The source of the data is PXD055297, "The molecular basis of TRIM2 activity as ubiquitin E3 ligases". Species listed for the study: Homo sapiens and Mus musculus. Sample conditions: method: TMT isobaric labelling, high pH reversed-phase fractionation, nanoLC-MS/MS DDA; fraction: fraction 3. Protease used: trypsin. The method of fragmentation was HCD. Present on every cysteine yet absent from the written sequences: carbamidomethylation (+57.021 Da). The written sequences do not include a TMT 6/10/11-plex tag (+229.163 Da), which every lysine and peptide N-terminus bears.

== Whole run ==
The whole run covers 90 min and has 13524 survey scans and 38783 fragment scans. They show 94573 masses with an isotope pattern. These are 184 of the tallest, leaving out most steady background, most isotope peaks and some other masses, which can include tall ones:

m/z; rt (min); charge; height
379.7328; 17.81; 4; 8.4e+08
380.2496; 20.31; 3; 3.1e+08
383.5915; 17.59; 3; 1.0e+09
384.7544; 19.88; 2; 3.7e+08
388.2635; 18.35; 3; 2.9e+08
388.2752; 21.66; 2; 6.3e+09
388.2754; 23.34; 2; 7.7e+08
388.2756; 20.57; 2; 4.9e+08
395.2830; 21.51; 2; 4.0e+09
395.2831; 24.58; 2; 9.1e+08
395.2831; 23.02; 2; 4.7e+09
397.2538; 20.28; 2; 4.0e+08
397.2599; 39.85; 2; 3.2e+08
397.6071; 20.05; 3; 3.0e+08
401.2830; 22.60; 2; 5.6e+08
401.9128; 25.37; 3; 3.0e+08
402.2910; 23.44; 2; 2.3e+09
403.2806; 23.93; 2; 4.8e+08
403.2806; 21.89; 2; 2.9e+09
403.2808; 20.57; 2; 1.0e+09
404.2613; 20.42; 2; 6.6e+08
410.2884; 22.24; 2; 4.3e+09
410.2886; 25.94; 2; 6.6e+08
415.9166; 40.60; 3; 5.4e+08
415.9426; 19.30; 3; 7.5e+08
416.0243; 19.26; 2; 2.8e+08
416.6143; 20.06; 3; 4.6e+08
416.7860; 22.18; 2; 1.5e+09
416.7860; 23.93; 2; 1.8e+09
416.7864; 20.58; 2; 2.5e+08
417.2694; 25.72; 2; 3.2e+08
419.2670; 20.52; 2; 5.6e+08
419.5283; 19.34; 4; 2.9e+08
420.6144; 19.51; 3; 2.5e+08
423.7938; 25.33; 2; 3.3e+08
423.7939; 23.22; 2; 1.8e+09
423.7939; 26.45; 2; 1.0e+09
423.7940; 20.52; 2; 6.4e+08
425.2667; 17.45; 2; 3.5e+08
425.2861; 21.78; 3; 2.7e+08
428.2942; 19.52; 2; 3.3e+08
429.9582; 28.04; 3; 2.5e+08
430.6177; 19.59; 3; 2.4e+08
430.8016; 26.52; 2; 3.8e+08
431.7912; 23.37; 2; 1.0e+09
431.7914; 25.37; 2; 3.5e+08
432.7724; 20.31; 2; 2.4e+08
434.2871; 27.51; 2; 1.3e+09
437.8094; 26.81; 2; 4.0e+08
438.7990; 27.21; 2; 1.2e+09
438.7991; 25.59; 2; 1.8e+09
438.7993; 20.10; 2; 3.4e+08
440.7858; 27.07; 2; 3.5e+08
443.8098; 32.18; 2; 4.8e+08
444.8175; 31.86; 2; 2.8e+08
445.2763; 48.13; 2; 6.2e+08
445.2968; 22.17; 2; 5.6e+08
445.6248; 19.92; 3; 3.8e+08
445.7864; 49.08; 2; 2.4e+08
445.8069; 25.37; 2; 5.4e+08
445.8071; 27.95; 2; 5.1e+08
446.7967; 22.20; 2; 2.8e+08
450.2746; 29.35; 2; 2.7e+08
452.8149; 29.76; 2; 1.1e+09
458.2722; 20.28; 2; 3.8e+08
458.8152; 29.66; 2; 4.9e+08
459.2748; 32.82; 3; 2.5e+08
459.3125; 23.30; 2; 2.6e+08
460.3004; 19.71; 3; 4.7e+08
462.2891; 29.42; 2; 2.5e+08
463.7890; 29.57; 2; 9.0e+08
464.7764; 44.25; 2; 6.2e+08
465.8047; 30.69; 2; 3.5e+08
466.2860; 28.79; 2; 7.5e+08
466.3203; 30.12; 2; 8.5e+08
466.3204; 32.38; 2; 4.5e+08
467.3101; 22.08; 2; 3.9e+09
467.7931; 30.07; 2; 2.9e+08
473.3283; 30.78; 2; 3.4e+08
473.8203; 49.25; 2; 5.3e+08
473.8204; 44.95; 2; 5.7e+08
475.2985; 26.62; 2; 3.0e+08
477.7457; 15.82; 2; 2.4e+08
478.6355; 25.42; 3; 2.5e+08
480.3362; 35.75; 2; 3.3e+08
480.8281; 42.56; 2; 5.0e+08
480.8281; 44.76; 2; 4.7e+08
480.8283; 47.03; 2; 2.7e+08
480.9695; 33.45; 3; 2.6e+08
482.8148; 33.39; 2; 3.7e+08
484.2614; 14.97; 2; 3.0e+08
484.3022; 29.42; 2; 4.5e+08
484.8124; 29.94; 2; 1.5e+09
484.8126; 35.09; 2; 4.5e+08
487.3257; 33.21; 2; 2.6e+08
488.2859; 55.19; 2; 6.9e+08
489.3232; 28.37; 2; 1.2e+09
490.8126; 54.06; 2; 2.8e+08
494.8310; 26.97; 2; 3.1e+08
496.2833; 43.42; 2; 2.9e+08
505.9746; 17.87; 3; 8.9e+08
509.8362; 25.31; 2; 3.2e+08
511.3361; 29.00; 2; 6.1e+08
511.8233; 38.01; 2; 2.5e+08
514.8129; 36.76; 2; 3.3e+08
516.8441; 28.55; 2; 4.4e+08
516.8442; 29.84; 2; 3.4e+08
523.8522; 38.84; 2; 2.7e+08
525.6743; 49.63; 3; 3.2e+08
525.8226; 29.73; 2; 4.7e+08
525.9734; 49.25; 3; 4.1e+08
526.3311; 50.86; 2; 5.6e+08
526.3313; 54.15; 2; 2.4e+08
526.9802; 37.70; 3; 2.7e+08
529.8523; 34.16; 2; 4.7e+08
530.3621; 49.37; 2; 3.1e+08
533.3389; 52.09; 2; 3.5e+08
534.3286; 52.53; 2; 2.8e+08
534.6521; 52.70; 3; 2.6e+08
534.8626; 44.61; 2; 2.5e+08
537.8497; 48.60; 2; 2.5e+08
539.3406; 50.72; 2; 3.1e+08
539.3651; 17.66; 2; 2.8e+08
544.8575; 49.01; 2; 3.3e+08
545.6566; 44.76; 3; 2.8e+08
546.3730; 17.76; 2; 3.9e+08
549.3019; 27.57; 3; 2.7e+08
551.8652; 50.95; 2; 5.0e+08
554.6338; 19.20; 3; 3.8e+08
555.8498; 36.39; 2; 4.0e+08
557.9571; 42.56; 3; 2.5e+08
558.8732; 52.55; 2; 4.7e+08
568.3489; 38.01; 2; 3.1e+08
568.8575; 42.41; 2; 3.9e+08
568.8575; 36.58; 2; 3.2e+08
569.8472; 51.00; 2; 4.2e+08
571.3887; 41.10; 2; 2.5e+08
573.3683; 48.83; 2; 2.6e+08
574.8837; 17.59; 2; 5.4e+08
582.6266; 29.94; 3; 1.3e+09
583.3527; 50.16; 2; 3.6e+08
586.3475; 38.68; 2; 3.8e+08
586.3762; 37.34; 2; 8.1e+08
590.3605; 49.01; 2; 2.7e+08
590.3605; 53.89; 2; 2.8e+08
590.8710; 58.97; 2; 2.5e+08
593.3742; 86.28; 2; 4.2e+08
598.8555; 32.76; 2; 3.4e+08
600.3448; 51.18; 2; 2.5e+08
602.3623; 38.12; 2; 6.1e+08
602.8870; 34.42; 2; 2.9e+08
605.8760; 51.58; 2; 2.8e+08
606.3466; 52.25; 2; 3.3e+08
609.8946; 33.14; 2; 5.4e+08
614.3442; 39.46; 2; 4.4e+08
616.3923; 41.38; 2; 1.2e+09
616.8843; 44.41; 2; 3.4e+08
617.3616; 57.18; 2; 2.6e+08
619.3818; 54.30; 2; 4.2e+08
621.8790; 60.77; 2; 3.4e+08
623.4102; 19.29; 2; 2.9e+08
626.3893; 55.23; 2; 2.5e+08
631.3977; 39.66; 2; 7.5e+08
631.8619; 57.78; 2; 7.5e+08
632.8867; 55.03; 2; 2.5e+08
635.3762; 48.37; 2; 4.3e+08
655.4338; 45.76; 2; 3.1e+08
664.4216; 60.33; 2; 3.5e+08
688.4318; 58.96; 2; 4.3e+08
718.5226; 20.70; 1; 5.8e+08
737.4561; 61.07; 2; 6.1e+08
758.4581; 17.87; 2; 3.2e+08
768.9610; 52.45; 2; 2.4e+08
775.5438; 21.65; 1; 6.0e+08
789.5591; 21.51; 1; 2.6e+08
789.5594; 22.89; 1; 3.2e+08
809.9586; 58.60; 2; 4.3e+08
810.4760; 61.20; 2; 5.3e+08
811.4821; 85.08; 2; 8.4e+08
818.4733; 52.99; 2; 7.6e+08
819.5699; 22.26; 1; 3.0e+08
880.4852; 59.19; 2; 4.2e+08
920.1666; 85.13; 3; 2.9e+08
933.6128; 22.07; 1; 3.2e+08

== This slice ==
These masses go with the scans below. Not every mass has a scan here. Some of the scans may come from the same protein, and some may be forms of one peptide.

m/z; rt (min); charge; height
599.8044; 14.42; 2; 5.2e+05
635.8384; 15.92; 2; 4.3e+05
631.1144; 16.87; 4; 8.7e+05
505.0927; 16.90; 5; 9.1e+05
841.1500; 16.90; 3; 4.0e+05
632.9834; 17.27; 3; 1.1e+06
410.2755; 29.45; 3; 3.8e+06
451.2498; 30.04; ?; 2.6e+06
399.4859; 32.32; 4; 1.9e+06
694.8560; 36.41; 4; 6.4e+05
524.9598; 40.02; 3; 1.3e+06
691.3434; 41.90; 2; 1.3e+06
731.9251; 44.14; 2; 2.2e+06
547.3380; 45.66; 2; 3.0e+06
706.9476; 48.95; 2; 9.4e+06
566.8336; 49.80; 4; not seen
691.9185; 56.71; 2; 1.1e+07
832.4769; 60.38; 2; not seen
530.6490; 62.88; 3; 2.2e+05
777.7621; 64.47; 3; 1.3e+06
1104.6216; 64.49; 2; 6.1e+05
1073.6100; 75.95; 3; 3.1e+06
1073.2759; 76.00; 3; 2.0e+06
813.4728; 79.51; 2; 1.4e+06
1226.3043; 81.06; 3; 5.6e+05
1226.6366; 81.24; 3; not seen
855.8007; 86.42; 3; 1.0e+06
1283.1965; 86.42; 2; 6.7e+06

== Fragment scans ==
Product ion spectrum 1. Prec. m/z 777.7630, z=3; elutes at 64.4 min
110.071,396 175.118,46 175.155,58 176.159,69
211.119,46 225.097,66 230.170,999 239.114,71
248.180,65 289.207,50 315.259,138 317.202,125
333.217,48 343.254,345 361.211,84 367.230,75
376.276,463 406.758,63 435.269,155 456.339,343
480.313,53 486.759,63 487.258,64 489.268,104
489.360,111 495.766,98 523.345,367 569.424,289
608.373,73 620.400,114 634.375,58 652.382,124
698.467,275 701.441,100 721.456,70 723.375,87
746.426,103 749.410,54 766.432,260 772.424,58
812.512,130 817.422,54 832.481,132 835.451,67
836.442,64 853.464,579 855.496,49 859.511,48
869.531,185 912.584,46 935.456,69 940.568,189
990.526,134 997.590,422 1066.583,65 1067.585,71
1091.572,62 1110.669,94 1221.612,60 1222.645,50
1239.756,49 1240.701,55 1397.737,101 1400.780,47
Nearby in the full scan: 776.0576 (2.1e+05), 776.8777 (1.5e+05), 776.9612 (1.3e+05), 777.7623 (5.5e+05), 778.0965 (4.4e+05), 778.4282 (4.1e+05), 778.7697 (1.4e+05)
Assignment: no reliable match

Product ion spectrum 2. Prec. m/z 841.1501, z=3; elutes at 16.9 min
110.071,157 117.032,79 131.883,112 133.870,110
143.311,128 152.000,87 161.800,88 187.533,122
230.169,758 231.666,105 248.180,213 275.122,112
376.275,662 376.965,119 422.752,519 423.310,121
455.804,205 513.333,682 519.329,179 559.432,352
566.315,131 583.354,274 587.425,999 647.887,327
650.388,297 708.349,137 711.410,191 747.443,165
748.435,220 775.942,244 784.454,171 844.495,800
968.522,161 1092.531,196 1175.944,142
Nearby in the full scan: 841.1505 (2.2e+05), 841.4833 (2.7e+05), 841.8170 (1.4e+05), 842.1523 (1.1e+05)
Assignment: KPPQQQQQQQPPHHK
Conf.: high
Interpreted peaks:
immonium H 110.07
cleaved tag 230.17
internal HH 275.12
y1 376.28
y5 2+ 422.75
y2 513.33
b5 2+ 519.33
a1 559.43
b6 2+ 583.35
b1 587.43
y3 650.39
b8 2+ 711.41
y4 747.44
y5 844.50

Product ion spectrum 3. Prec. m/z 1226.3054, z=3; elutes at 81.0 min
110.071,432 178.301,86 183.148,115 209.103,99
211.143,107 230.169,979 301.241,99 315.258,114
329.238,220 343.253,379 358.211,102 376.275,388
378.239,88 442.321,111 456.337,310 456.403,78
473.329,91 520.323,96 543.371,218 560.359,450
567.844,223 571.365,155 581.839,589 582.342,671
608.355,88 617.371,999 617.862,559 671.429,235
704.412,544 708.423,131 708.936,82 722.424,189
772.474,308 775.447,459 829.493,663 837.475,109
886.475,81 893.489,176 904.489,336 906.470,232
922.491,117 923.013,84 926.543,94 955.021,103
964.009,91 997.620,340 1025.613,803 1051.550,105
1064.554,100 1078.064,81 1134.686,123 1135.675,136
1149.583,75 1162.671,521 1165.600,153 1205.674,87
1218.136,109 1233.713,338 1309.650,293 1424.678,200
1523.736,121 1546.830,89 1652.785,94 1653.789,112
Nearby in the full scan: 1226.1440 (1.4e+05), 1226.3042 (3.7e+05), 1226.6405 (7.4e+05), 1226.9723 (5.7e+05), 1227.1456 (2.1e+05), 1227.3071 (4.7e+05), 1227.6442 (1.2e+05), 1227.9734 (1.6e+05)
Assignment: LISQTGPVHAPIFTM(ox)SVEVDGSNFEASGPSK
Conf.: high
Interpreted peaks:
immonium H 110.07
internal PI-CO 183.15
internal HA 209.10
internal PI 211.14
cleaved tag 230.17
a1 315.26
b1 343.25
internal PIF 358.21
y1 376.28
b2 456.34
b3 543.37
y3 560.36
b9 2+ 581.84
b9 2+ isotope 582.34
b10-H2O 2+ 608.36
y4 617.37
b4 671.43
y5 704.41
b12 2+ 722.42
b5 772.47
y6 775.45
b6 829.49
b14-H2O 2+ 837.48
y7-H2O 886.48
y7 904.49
b7 926.54
a8 997.62
b8 1025.61
y8 1051.55
b9 1162.67
y9 1165.60
b10 1233.71
y11 1309.65
y12 1424.68
y13 1523.74
y14 1652.79
y14 isotope 1653.79

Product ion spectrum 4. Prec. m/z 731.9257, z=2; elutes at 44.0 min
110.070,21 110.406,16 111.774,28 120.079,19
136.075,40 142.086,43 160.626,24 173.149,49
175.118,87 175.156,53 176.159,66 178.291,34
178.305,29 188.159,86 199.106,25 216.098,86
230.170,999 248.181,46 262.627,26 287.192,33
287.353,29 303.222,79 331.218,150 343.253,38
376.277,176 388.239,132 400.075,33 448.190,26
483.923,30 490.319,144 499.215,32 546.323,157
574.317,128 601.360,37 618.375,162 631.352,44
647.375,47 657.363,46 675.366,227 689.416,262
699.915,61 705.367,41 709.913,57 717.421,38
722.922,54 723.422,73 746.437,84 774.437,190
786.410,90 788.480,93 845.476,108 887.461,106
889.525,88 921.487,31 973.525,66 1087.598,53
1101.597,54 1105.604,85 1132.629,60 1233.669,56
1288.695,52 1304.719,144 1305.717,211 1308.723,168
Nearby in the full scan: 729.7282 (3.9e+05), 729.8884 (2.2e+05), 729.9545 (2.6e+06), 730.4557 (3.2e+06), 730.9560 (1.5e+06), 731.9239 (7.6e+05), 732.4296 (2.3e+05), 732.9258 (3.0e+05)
Assignment: TGWTVAQNK
Conf.: high
Interpreted peaks:
cleaved tag 230.17
a1 303.22
b1 331.22
y1 376.28
b2 388.24
y2 490.32
a3 546.32
b3 574.32
y3 618.38
a4 647.38
b4-H2O 657.36
b4 675.37
y4 689.42
precursor-H2O 2+ 722.92
precursor-H2O 2+ isotope 723.42
a5 746.44
b5 774.44
y5 788.48
b6 845.48
y6 889.53
b7 973.53
y8 1132.63

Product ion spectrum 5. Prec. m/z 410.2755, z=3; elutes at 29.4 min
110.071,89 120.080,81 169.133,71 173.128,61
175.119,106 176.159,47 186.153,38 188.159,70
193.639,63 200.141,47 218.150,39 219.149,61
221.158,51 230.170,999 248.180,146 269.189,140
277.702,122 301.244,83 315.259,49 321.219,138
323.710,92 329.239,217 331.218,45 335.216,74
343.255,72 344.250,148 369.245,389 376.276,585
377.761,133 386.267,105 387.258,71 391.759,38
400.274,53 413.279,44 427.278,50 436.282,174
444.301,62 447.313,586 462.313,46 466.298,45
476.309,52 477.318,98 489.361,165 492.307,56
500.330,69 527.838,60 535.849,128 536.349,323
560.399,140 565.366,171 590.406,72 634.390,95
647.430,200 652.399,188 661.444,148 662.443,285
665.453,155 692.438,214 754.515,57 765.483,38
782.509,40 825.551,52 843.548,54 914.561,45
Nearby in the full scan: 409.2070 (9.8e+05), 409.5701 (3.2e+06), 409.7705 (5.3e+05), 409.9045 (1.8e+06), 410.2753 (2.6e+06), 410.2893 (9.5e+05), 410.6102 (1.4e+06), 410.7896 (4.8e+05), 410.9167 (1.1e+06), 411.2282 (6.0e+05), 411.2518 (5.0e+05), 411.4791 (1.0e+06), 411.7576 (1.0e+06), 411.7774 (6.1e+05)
Assignment: RPVSLAK
Conf.: low
Other possibilities: RPVSIAK [low]
Interpreted peaks under the best match:
b1 2+ 193.64
cleaved tag 230.17
b4 2+ 335.22
y1 376.28
b1 386.27
b5 2+ 391.76
y6-H2O 2+ 413.28
b6 2+ 427.28
y2 447.31
b2-NH3 466.30
y3 560.40
b3-NH3 565.37
y4 647.43
b4-NH3 652.40
a5 754.52
b5-NH3 765.48
b5 782.51
y6 843.55

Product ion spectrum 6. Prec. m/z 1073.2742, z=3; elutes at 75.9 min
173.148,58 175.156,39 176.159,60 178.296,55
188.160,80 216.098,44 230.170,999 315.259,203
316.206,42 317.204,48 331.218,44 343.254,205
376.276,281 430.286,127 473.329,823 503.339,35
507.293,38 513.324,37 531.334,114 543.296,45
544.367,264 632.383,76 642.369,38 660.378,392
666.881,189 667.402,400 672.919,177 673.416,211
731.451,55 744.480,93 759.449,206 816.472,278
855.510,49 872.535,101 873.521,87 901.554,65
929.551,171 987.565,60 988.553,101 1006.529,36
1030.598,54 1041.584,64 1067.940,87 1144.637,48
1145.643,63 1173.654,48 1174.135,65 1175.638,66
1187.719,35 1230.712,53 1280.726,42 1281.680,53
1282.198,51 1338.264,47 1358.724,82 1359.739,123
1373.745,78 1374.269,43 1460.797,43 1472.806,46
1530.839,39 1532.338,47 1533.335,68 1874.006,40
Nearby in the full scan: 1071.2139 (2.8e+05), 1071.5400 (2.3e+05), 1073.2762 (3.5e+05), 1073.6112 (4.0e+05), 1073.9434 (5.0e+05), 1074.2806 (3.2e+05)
Assignment: ISTEVGITNVDLSTVDKDQSIAPK
Conf.: high
Interpreted peaks:
internal TN 216.10
cleaved tag 230.17
a1 315.26
b1 343.25
y1 376.28
b2 430.29
y2 473.33
a3 503.34
b3-H2O 513.32
b3 531.33
y3 544.37
a4 632.38
b4-H2O 642.37
b4 660.38
y8 2+ 672.92
y8 2+ isotope 673.42
a5 731.45
y5 744.48
b5 759.45
b6 816.47
y6-NH3 855.51
y6 872.54
a7 901.55
b7 929.55
y7 987.57
b8 1030.60
b9 1144.64
b9 isotope 1145.64
b18 2+ 1173.65
b11 1358.72
b11 isotope 1359.74
b16 1874.01

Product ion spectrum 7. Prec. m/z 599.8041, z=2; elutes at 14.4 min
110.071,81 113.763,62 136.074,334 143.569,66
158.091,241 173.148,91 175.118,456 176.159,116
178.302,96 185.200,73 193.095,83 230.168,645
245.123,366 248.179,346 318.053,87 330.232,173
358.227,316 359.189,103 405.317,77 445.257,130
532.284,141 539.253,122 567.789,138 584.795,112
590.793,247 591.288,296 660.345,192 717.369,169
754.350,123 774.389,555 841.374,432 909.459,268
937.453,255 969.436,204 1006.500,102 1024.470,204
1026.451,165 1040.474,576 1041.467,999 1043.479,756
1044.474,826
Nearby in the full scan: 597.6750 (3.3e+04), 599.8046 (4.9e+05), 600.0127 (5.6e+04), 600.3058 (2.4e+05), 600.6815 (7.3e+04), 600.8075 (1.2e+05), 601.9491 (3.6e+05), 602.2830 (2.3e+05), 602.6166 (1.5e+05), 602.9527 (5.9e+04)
Assignment: QSSQGGYSR
Conf.: high
Interpreted peaks:
immonium Y 136.07
y1-NH3 158.09
y1 175.12
cleaved tag 230.17
y2-NH3 245.12
a1 330.23
b1 358.23
b2 445.26
b3 532.28
y5 539.25
precursor-H2O 2+ 590.79
precursor-NH3 2+ 591.29
b4 660.35
b5 717.37
y7 754.35
b6 774.39
y8 841.37
a7 909.46
b7 937.45

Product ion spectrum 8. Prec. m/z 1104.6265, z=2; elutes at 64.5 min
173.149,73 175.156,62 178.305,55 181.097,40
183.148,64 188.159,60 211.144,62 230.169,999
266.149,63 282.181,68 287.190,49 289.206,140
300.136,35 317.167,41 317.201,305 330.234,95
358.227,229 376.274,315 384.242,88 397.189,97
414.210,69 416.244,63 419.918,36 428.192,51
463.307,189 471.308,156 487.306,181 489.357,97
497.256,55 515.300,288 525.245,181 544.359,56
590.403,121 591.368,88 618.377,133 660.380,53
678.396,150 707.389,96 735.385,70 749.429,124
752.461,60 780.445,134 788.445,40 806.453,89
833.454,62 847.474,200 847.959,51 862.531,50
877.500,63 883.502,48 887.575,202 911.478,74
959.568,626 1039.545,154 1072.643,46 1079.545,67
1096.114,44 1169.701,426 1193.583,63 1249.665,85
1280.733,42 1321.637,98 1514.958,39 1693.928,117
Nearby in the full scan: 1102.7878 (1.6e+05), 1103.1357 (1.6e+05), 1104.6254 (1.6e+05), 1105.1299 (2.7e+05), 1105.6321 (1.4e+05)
Assignment: SPTPPAMQPLPLASQSK
Conf.: high
Interpreted peaks:
internal PL-CO 183.15
internal PL 211.14
cleaved tag 230.17
internal PPA 266.15
internal PLA 282.18
a1 289.21
internal PAM 300.14
b1 317.20
y1 376.27
internal PPAM 397.19
internal PAMQ 428.19
y2 463.31
a3 487.31
b3 515.30
internal PPAMQ 525.25
y3 591.37
y4-H2O 660.38
y4 678.40
y5 749.43
b6 780.45
y14 2+ 847.47
y6 862.53
b7 911.48
y7 959.57
b8 1039.55
y8 1072.64
precursor-NH3 2+ 1096.11
y9 1169.70
b10 1249.67
y10-NH3 1280.73
y14 1693.93

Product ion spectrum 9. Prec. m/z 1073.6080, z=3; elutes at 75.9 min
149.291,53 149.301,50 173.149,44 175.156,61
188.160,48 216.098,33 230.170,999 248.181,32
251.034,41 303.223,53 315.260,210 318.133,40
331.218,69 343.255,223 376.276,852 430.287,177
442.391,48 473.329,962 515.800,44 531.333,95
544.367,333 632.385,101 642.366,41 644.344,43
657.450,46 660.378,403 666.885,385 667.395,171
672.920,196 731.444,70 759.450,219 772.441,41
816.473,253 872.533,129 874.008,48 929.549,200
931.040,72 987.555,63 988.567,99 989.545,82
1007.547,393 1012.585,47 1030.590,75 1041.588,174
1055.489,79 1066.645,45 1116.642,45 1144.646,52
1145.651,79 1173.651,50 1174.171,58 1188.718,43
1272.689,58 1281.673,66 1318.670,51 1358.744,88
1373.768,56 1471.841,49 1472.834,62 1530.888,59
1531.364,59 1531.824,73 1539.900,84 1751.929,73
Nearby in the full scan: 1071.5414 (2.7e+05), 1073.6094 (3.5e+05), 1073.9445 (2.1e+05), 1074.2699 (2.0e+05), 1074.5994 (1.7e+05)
Assignment: ISTEVGITNVDLSTVDKDQSIAPK via the M+1 peak
Conf.: fairly high
Interpreted peaks:
internal TN 216.10
cleaved tag 230.17
a1 315.26
b1 343.26
y1 376.28
b2 430.29
y2 473.33
b3 531.33
y3 544.37
a4 632.39
b4-H2O 642.37
y4 657.45
b4 660.38
y8 2+ 672.92
b5 759.45
b6 816.47
y6 872.53
y12 2+ 874.01
b7 929.55
y7 987.56
y7 isotope 988.57
b8-H2O 1012.59
b8 1030.59
a9 1116.64
b9 1144.65
b9 isotope 1145.65
b18 2+ 1173.65
b20-NH3 2+ 1272.69
b11 1358.74
b12 1471.84
b12 isotope 1472.83

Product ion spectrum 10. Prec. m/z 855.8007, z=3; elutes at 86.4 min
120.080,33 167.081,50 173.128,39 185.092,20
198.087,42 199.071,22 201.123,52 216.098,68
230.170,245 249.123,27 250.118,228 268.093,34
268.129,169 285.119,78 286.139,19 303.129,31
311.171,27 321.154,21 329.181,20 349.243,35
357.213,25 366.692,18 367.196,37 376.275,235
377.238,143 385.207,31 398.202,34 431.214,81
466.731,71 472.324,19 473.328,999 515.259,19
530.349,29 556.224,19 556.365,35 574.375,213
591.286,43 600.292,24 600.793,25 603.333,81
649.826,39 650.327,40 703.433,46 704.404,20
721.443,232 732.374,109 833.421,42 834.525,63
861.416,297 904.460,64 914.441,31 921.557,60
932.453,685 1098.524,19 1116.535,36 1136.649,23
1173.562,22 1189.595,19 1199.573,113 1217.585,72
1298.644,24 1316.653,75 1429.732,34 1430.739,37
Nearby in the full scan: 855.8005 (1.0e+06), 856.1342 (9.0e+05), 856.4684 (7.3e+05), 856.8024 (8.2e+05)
Assignment: FPEEEAPSTVLSQSLFTPK
Conf.: high
Interpreted peaks:
immonium F 120.08
internal PS-H2O 167.08
internal TV-CO 173.13
internal PS 185.09
internal SQ-H2O 198.09
internal TV 201.12
internal SQ 216.10
cleaved tag 230.17
internal FT 249.12
internal PST-H2O 268.13
internal SQS-H2O 285.12
internal PST 286.14
internal SQS 303.13
internal LSQ-H2O 311.17
internal LSQ 329.18
a1 349.24
y1 376.28
b1 377.24
internal PSTV 385.21
y2 473.33
internal PEEEA 556.22
y3-H2O 556.37
y3 574.38
b3 603.33
y4-H2O 703.43
y4 721.44
b4 732.37
a5 833.42
y5 834.53
b5 861.42
a6 904.46
b6-H2O 914.44
y6 921.56
b6 932.45
b8-H2O 1098.52
b8 1116.54
y8 1136.65
a9 1189.60
b9-H2O 1199.57
b9 1217.59
b10-H2O 1298.64
b10 1316.65
b11 1429.73
b11 isotope 1430.74

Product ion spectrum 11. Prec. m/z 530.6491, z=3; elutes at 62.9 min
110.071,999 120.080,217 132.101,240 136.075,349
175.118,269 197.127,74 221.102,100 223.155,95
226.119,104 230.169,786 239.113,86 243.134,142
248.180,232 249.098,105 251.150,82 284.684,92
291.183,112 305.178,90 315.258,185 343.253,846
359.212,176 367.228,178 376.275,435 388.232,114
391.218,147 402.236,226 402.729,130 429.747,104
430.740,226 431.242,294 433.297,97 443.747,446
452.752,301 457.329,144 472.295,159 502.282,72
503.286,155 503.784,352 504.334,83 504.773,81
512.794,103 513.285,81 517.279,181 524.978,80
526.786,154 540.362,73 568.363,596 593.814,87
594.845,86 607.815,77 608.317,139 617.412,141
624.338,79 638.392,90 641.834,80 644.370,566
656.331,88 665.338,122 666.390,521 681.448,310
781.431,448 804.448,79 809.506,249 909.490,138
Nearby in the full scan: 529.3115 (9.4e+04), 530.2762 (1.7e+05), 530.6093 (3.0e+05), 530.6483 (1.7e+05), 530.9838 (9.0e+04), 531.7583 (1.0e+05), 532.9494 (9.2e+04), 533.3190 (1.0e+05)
Assignment: LPQLQHLELNR
Conf.: high
Interpreted peaks:
immonium H 110.07
y1 175.12
cleaved tag 230.17
a1 315.26
b1 343.25
y6 2+ 391.22
precursor-NH3 3+ 524.98
b3 568.36
b8 2+ 594.85
y10 2+ 624.34
y5 644.37
b4 681.45
y6 781.43
b5 809.51
y7 909.49

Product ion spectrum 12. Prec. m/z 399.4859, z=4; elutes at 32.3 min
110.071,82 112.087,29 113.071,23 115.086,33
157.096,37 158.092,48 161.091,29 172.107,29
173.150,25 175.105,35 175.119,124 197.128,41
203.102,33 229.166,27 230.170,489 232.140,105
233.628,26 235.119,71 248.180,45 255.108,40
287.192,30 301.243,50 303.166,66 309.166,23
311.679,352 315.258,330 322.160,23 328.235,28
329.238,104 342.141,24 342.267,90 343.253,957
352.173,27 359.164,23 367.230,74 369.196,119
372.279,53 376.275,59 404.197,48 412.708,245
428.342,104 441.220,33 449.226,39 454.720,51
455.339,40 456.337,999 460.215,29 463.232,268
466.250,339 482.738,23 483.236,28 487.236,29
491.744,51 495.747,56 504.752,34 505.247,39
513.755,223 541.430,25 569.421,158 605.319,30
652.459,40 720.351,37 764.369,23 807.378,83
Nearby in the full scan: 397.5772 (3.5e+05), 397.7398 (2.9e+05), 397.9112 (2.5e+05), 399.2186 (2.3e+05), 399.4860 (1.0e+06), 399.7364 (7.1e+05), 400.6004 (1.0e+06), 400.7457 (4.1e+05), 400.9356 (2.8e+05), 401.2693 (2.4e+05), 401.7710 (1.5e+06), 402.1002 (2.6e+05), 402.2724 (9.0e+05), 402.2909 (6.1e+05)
Assignment: ILITTSDRPHGR
Conf.: high
Interpreted peaks:
immonium H 110.07
immonium R-NH3 112.09
y1-NH3 158.09
internal TT-CO 175.11
y1 175.12
internal TT 203.10
cleaved tag 230.17
y2 232.14
y4 2+ 233.63
internal PH 235.12
y5-NH3 2+ 303.17
y5 2+ 311.68
a1 315.26
b1 343.25
y3-NH3 352.17
internal SDR 359.16
y3 369.20
y7-NH3 2+ 404.20
y7 2+ 412.71
a2 428.34
y4-NH3 449.23
y8-NH3 2+ 454.72
b2 456.34
internal TSDR 460.22
y8 2+ 463.23
y4 466.25
y9-H2O 2+ 504.75
y9-NH3 2+ 505.25
y9 2+ 513.76
a3 541.43
b3 569.42
y5-NH3 605.32
b4-H2O 652.46
y6-NH3 720.35
y7-NH3 807.38

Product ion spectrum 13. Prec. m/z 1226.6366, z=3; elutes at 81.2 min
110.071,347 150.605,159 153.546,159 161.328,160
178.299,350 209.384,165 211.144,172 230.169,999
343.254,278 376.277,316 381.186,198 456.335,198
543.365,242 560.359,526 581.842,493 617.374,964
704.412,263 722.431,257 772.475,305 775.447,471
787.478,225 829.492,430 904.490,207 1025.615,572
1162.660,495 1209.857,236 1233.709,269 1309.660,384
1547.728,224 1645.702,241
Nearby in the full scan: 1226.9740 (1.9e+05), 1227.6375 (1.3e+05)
Assignment: LISQTGPVHAPIFTM(ox)SVEVDGSNFEASGPSK via the M+1 peak
Conf.: high
Interpreted peaks:
immonium H 110.07
internal PI 211.14
cleaved tag 230.17
b1 343.25
y1 376.28
b2 456.34
b3 543.37
y3 560.36
b9 2+ 581.84
y4 617.37
y5 704.41
b12 2+ 722.43
b5 772.48
y6 775.45
b6 829.49
y7 904.49
b8 1025.62
b9 1162.66
b10 1233.71
y11 1309.66

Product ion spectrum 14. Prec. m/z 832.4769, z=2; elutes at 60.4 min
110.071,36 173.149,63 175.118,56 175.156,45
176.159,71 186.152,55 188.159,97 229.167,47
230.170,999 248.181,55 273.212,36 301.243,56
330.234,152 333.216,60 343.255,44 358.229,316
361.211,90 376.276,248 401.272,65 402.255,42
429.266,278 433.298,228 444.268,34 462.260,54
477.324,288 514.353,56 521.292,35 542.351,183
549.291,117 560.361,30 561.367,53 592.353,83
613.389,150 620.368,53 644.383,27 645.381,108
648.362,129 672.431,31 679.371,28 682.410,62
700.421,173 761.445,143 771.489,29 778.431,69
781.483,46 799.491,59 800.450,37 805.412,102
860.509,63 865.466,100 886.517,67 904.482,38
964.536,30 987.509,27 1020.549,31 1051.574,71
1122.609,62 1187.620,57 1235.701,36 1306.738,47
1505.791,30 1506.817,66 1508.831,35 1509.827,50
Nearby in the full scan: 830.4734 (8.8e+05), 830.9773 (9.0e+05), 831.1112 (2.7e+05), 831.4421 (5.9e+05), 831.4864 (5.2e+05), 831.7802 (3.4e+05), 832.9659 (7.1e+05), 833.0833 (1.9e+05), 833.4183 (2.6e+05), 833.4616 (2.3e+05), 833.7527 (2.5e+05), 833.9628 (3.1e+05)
Assignment: QALASVSWDTK
Conf.: high
Interpreted peaks:
cleaved tag 230.17
a1 330.23
b1 358.23
y1 376.28
a2 401.27
b2 429.27
y2 477.32
a3 514.35
b3 542.35
y3 592.35
b4 613.39
b5-H2O 682.41
b5 700.42
y4 778.43
b6-H2O 781.48
b6 799.49
y5 865.47
b7 886.52
y6 964.54
y7 1051.57
y8 1122.61
b9 1187.62
y9 1235.70
y10 1306.74

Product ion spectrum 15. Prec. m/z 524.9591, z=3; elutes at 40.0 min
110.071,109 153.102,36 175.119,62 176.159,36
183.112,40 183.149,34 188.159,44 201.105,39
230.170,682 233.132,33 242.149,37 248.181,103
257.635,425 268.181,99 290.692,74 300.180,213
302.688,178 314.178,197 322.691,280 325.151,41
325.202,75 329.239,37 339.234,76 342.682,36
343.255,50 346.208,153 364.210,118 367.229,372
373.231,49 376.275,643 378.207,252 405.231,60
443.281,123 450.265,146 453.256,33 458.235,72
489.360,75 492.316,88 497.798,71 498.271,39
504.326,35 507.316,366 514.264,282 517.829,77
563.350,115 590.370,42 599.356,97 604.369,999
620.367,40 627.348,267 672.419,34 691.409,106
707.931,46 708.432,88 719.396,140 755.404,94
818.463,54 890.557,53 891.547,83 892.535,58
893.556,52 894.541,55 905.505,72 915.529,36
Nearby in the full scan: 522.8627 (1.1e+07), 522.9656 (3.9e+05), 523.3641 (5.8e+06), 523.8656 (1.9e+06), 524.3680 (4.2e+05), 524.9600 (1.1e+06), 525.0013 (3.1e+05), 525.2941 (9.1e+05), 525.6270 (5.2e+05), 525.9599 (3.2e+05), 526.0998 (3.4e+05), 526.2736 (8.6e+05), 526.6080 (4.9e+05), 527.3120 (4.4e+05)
Assignment: HM(ox)LQVDPMK
Conf.: high
Interpreted peaks:
immonium H 110.07
cleaved tag 230.17
internal LQ 242.15
b2 2+ 257.64
y3 2+ 302.69
b3 2+ 314.18
a1 339.23
b1 367.23
y1 376.28
b4 2+ 378.21
b2-CH4SO 450.27
y2 507.32
b2 514.26
b3-CH4SO 563.35
a3 599.36
y3 604.37
b3 627.35
b4-CH4SO 691.41
y4 719.40
b4 755.40
y5 818.46
b6-CH4SO 905.51

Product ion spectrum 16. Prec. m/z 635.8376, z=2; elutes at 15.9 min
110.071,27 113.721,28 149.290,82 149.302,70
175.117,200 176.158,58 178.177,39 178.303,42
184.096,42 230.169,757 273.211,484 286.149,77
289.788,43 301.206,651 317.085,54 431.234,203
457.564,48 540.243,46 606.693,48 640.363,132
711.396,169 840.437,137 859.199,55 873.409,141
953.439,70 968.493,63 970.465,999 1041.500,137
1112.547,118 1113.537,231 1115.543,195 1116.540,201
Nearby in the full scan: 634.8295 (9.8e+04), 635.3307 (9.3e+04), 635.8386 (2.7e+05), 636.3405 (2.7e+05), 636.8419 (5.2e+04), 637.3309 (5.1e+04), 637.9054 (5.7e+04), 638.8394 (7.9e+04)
Assignment: APGGGAAEQQR
Conf.: high
Interpreted peaks:
y1 175.12
cleaved tag 230.17
a1 273.21
y2-NH3 286.15
b1 301.21
y3 431.23
b6 640.36
b7 711.40
b8 840.44
y9 873.41
y10-NH3 953.44
b9 968.49
y10 970.47

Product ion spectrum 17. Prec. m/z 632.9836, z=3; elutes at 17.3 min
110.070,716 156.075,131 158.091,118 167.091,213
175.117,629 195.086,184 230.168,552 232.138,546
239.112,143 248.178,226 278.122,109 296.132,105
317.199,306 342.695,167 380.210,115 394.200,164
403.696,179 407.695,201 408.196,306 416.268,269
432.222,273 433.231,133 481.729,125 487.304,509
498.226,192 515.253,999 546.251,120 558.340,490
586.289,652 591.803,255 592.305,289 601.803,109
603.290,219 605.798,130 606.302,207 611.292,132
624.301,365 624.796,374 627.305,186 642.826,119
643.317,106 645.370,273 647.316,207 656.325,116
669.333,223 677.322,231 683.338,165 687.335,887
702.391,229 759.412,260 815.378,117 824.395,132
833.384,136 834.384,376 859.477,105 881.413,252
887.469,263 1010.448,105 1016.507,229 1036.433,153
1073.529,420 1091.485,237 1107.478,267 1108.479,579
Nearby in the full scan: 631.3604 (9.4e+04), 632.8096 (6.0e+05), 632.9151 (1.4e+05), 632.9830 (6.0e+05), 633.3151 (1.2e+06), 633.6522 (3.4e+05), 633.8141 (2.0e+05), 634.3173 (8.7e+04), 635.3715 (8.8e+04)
Assignment: SVAASGGQEGHTAPGEGR
Conf.: high
Interpreted peaks:
immonium H 110.07
y1-NH3 158.09
internal GH-CO 167.09
y1 175.12
internal GH 195.09
cleaved tag 230.17
y2 232.14
internal HT 239.11
internal GHT-H2O 278.12
internal GHT 296.13
b1 317.20
y8-H2O 2+ 403.70
b2 416.27
b3 487.30
y5-NH3 498.23
y5 515.25
b4 558.34
y6 586.29
b11 2+ 605.80
precursor-NH3 3+ 627.31
b5 645.37
b12-H2O 2+ 647.32
b12 2+ 656.33
y7 687.34
b6 702.39
b7 759.41
y8 824.40
a8 859.48
y9 881.41
b8 887.47
y10 1010.45
b9 1016.51
b10 1073.53

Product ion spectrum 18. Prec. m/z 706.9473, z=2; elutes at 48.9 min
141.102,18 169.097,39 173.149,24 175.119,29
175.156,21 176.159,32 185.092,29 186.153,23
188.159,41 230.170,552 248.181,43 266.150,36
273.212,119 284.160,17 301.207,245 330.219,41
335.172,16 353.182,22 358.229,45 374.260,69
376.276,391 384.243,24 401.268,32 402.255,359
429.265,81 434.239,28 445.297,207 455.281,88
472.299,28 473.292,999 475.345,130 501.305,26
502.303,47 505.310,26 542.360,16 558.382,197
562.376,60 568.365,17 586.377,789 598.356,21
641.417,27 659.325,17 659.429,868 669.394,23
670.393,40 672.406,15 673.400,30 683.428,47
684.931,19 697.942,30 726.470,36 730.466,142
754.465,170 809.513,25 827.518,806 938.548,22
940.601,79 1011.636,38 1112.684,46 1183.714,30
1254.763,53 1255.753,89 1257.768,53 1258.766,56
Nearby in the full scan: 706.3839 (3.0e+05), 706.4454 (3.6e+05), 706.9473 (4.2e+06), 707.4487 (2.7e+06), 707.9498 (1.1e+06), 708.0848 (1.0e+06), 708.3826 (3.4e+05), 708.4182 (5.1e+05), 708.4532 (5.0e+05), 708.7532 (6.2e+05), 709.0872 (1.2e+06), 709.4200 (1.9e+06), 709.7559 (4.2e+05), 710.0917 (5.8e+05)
Assignment: ATALPAPSVK
Conf.: high
Interpreted peaks:
internal PA-CO 141.10
internal PA 169.10
internal PS 185.09
cleaved tag 230.17
internal PAP 266.15
a1 273.21
internal PSV 284.16
b1 301.21
internal PAPS 353.18
a2 374.26
y1 376.28
b2-H2O 384.24
b2 402.26
a3 445.30
b3-H2O 455.28
b3 473.29
y2 475.35
a4 558.38
y3 562.38
b4-H2O 568.37
b4 586.38
y4-H2O 641.42
y4 659.43
b5 683.43
precursor-H2O 2+ 697.94
a6 726.47
y5 730.47
b6 754.47
y6-H2O 809.51
y6 827.52
b8 938.55
y7 940.60
y8 1011.64
y9 1112.68

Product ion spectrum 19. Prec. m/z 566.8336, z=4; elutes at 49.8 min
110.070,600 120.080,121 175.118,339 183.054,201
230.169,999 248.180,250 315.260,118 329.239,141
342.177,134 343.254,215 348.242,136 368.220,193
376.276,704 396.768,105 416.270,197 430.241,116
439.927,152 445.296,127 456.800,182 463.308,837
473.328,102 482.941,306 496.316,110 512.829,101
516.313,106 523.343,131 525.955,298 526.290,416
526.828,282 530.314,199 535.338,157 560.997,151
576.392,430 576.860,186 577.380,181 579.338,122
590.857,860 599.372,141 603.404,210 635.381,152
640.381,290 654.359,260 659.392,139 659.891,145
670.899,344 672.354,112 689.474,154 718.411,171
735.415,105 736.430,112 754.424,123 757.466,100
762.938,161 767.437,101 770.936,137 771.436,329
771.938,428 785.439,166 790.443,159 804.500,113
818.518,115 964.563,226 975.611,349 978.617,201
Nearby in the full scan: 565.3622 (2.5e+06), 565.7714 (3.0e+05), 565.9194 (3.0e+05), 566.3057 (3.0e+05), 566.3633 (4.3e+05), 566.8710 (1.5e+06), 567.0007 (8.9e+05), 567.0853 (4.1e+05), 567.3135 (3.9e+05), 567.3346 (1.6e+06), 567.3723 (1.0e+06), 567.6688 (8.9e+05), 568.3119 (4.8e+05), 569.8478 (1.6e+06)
Assignment: LRPVPPYQHEEIISK
Conf.: high
Interpreted peaks:
immonium H 110.07
cleaved tag 230.17
a1 315.26
b1 343.25
b4 2+ 348.24
y1 376.28
b5 2+ 396.77
b9 3+ 439.93
b6 2+ 445.30
y2 463.31
b10 3+ 482.94
b11 3+ 525.96
b11 3+ isotope 526.29
b7 2+ 526.83
y3 576.39
b8 2+ 590.86
b9 2+ 659.39
b9 2+ isotope 659.89
y4 689.47
y5 818.52

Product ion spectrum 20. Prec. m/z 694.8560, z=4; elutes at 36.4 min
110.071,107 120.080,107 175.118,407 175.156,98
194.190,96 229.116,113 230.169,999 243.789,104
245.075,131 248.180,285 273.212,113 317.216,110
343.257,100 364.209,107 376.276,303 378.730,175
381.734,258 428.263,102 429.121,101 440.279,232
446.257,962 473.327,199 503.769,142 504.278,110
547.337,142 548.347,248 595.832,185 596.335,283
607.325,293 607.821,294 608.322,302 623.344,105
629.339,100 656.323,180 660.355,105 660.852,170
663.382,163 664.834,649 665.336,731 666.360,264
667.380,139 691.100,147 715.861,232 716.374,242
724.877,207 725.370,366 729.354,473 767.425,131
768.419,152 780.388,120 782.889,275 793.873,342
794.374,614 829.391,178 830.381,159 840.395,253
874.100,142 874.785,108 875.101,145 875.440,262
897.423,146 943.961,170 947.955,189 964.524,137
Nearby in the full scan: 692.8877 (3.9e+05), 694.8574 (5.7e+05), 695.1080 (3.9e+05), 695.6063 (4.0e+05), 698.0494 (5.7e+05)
Assignment: no confident match

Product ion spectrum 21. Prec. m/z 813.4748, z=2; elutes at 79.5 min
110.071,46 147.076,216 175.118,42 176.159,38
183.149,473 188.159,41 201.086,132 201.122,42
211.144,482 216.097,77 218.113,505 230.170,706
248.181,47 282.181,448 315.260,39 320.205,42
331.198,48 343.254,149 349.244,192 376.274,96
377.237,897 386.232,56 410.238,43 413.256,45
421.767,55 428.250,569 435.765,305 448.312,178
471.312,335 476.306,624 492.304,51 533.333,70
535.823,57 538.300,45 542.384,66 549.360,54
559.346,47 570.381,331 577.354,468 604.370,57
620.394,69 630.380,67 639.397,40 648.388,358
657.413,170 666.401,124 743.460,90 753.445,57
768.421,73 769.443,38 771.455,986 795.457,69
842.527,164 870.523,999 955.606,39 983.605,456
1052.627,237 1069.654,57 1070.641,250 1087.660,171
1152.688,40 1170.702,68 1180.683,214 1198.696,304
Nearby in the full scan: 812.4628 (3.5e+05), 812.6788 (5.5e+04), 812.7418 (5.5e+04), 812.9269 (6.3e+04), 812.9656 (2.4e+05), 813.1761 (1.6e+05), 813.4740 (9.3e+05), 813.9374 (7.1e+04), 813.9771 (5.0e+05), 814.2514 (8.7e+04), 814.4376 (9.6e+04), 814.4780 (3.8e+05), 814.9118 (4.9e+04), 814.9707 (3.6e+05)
Assignment: LQVSNVLSQPLAQ
Conf.: high
Interpreted peaks:
y1 147.08
internal PL-CO 183.15
y2-NH3 201.09
internal LS 201.12
internal PL 211.14
internal SQ 216.10
y2 218.11
cleaved tag 230.17
internal PLA 282.18
a1 315.26
y3 331.20
b1 343.25
y4-H2O 410.24
y4 428.25
b2 471.31
a3 542.38
b3 570.38
b4-H2O 639.40
b4 657.41
a5 743.46
b5-H2O 753.45
b5 771.46
a6 842.53
b6 870.52
b7 983.61
b8-H2O 1052.63
b8 1070.64
a9 1170.70
b9-H2O 1180.68
b9 1198.70

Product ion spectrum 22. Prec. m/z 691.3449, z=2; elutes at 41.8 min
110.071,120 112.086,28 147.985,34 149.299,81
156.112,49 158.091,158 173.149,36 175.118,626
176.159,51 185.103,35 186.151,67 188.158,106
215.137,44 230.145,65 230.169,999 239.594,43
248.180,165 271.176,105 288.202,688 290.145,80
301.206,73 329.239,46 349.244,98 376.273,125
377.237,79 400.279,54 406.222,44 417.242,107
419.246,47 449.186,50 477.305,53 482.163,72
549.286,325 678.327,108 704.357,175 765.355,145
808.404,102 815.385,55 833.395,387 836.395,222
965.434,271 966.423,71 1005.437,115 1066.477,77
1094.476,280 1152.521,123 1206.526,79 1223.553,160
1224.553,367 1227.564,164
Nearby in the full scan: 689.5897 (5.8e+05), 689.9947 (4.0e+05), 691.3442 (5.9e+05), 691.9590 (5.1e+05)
Assignment: FGDESAEEIR
Conf.: high
Interpreted peaks:
immonium R-NH3 112.09
y1-NH3 158.09
y1 175.12
cleaved tag 230.17
y2-NH3 271.18
y2 288.20
a1 349.24
b1 377.24
y3 417.24
b3 549.29
b4 678.33
y6 704.36
b5 765.36
a6 808.40
y7-H2O 815.39
y7 833.40
b6 836.40
b7 965.43
y9 1005.44
a8 1066.48
b8 1094.48

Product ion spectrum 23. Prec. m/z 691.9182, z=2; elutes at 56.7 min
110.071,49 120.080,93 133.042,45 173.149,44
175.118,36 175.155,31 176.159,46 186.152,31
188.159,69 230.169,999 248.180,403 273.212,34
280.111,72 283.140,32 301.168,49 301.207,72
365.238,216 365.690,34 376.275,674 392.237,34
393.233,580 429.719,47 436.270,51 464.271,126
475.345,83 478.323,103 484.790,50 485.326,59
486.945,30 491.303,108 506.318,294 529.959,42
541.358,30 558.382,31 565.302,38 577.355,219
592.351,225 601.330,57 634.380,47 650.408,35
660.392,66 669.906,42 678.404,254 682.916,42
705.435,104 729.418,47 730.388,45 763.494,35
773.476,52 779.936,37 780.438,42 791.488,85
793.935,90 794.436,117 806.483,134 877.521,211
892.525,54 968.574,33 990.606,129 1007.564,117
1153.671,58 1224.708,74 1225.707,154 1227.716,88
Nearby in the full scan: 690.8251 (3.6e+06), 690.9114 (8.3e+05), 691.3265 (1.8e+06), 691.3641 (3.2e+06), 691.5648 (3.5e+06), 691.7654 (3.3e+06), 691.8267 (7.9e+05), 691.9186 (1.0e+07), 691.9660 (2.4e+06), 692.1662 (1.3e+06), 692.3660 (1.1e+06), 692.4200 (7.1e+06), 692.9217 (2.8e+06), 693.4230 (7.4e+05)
Assignment: YIATITDK
Conf.: high
Interpreted peaks:
cleaved tag 230.17
a1 365.24
y1 376.28
b1 393.23
a2 478.32
y2 491.30
b2 506.32
b3 577.36
y3 592.35
a4 650.41
b4-H2O 660.39
b4 678.40
precursor-H2O 2+ 682.92
y4 705.44
a5 763.49
b5-H2O 773.48
b5 791.49
y5 806.48
y6 877.52
y7 990.61
b7 1007.56

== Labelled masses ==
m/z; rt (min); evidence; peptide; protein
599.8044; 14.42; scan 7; QSSQGGYSR; Ilf3
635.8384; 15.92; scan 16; APGGGAAEQQR; Cbx2
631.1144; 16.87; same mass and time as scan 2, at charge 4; KPPQQQQQQQPPHHK; Ankrd17
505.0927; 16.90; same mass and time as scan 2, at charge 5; KPPQQQQQQQPPHHK; Ankrd17
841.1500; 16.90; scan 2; KPPQQQQQQQPPHHK; Ankrd17
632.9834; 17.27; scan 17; SVAASGGQEGHTAPGEGR; Cbx2
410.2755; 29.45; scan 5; RPVSLAK (I or L uncertain); Cbx2 (or a close relative)
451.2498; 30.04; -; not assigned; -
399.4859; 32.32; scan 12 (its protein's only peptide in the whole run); ILITTSDRPHGR; Rpf1 (rests on one peptide)
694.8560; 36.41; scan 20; not assigned; -
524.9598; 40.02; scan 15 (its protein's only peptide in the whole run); HM(ox)LQVDPMK; Prkaa1 (rests on one peptide)
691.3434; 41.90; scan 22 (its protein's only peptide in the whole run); FGDESAEEIR; Odr4 (rests on one peptide)
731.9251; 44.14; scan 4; TGWTVAQNK; Kansl3
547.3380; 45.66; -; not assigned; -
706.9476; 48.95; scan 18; ATALPAPSVK; Cbx2
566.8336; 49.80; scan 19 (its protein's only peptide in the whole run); LRPVPPYQHEEIISK; Znf618 (rests on one peptide)
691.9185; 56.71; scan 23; YIATITDK; Ankrd17 (or a close relative)
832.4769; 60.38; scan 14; QALASVSWDTK; Kansl3
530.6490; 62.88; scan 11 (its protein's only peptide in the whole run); LPQLQHLELNR; Lrig3 (rests on one peptide)
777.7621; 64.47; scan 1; not assigned; -
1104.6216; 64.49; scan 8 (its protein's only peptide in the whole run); SPTPPAMQPLPLASQSK; Raph1 (rests on one peptide)
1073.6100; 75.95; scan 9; ISTEVGITNVDLSTVDKDQSIAPK via the M+1 peak; Rpn2
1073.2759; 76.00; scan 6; ISTEVGITNVDLSTVDKDQSIAPK; Rpn2
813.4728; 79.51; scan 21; LQVSNVLSQPLAQ; Rpn2
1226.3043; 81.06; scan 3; LISQTGPVHAPIFTM(ox)SVEVDGSNFEASGPSK; Ilf3
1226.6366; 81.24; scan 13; LISQTGPVHAPIFTM(ox)SVEVDGSNFEASGPSK via the M+1 peak; Ilf3
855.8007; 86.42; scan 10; FPEEEAPSTVLSQSLFTPK; Rpn2
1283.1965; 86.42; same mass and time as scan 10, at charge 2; FPEEEAPSTVLSQSLFTPK; Rpn2

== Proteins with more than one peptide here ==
- Scans 2 and 23: 2 peptides of Ankyrin repeat domain-containing protein 17 (Ankrd17, Q99NH0). These scans cover residues 57-71 and 1417-1424 of its 2603 residues. 1 of the peptides could also come from a close relative.
- Scans 3, 7 and 13: 2 peptides of Interleukin enhancer-binding factor 3 (Ilf3, Q9Z1X4). These scans cover residues 420-450 and 879-887 of its 898 residues.
- Scans 4 and 14: 2 peptides of KAT8 regulatory NSL complex subunit 3 (Kansl3, A2RSY1). These scans cover residues 130-138 and 180-190 of its 903 residues.
- Scans 5, 16, 17 and 18: 4 peptides of Chromobox protein homolog 2 (Cbx2, P30658). These scans cover residues 179-185, 312-322, 405-414 and 420-437 of its 519 residues. 1 of the peptides could also come from a close relative.
- Scans 6, 9, 10 and 21: 3 peptides of Dolichyl-diphosphooligosaccharide--protein glycosyltransferase subunit 2 (Rpn2, Q9DBG6). These scans cover residues 290-302, 369-392 and 505-523 of its 631 residues.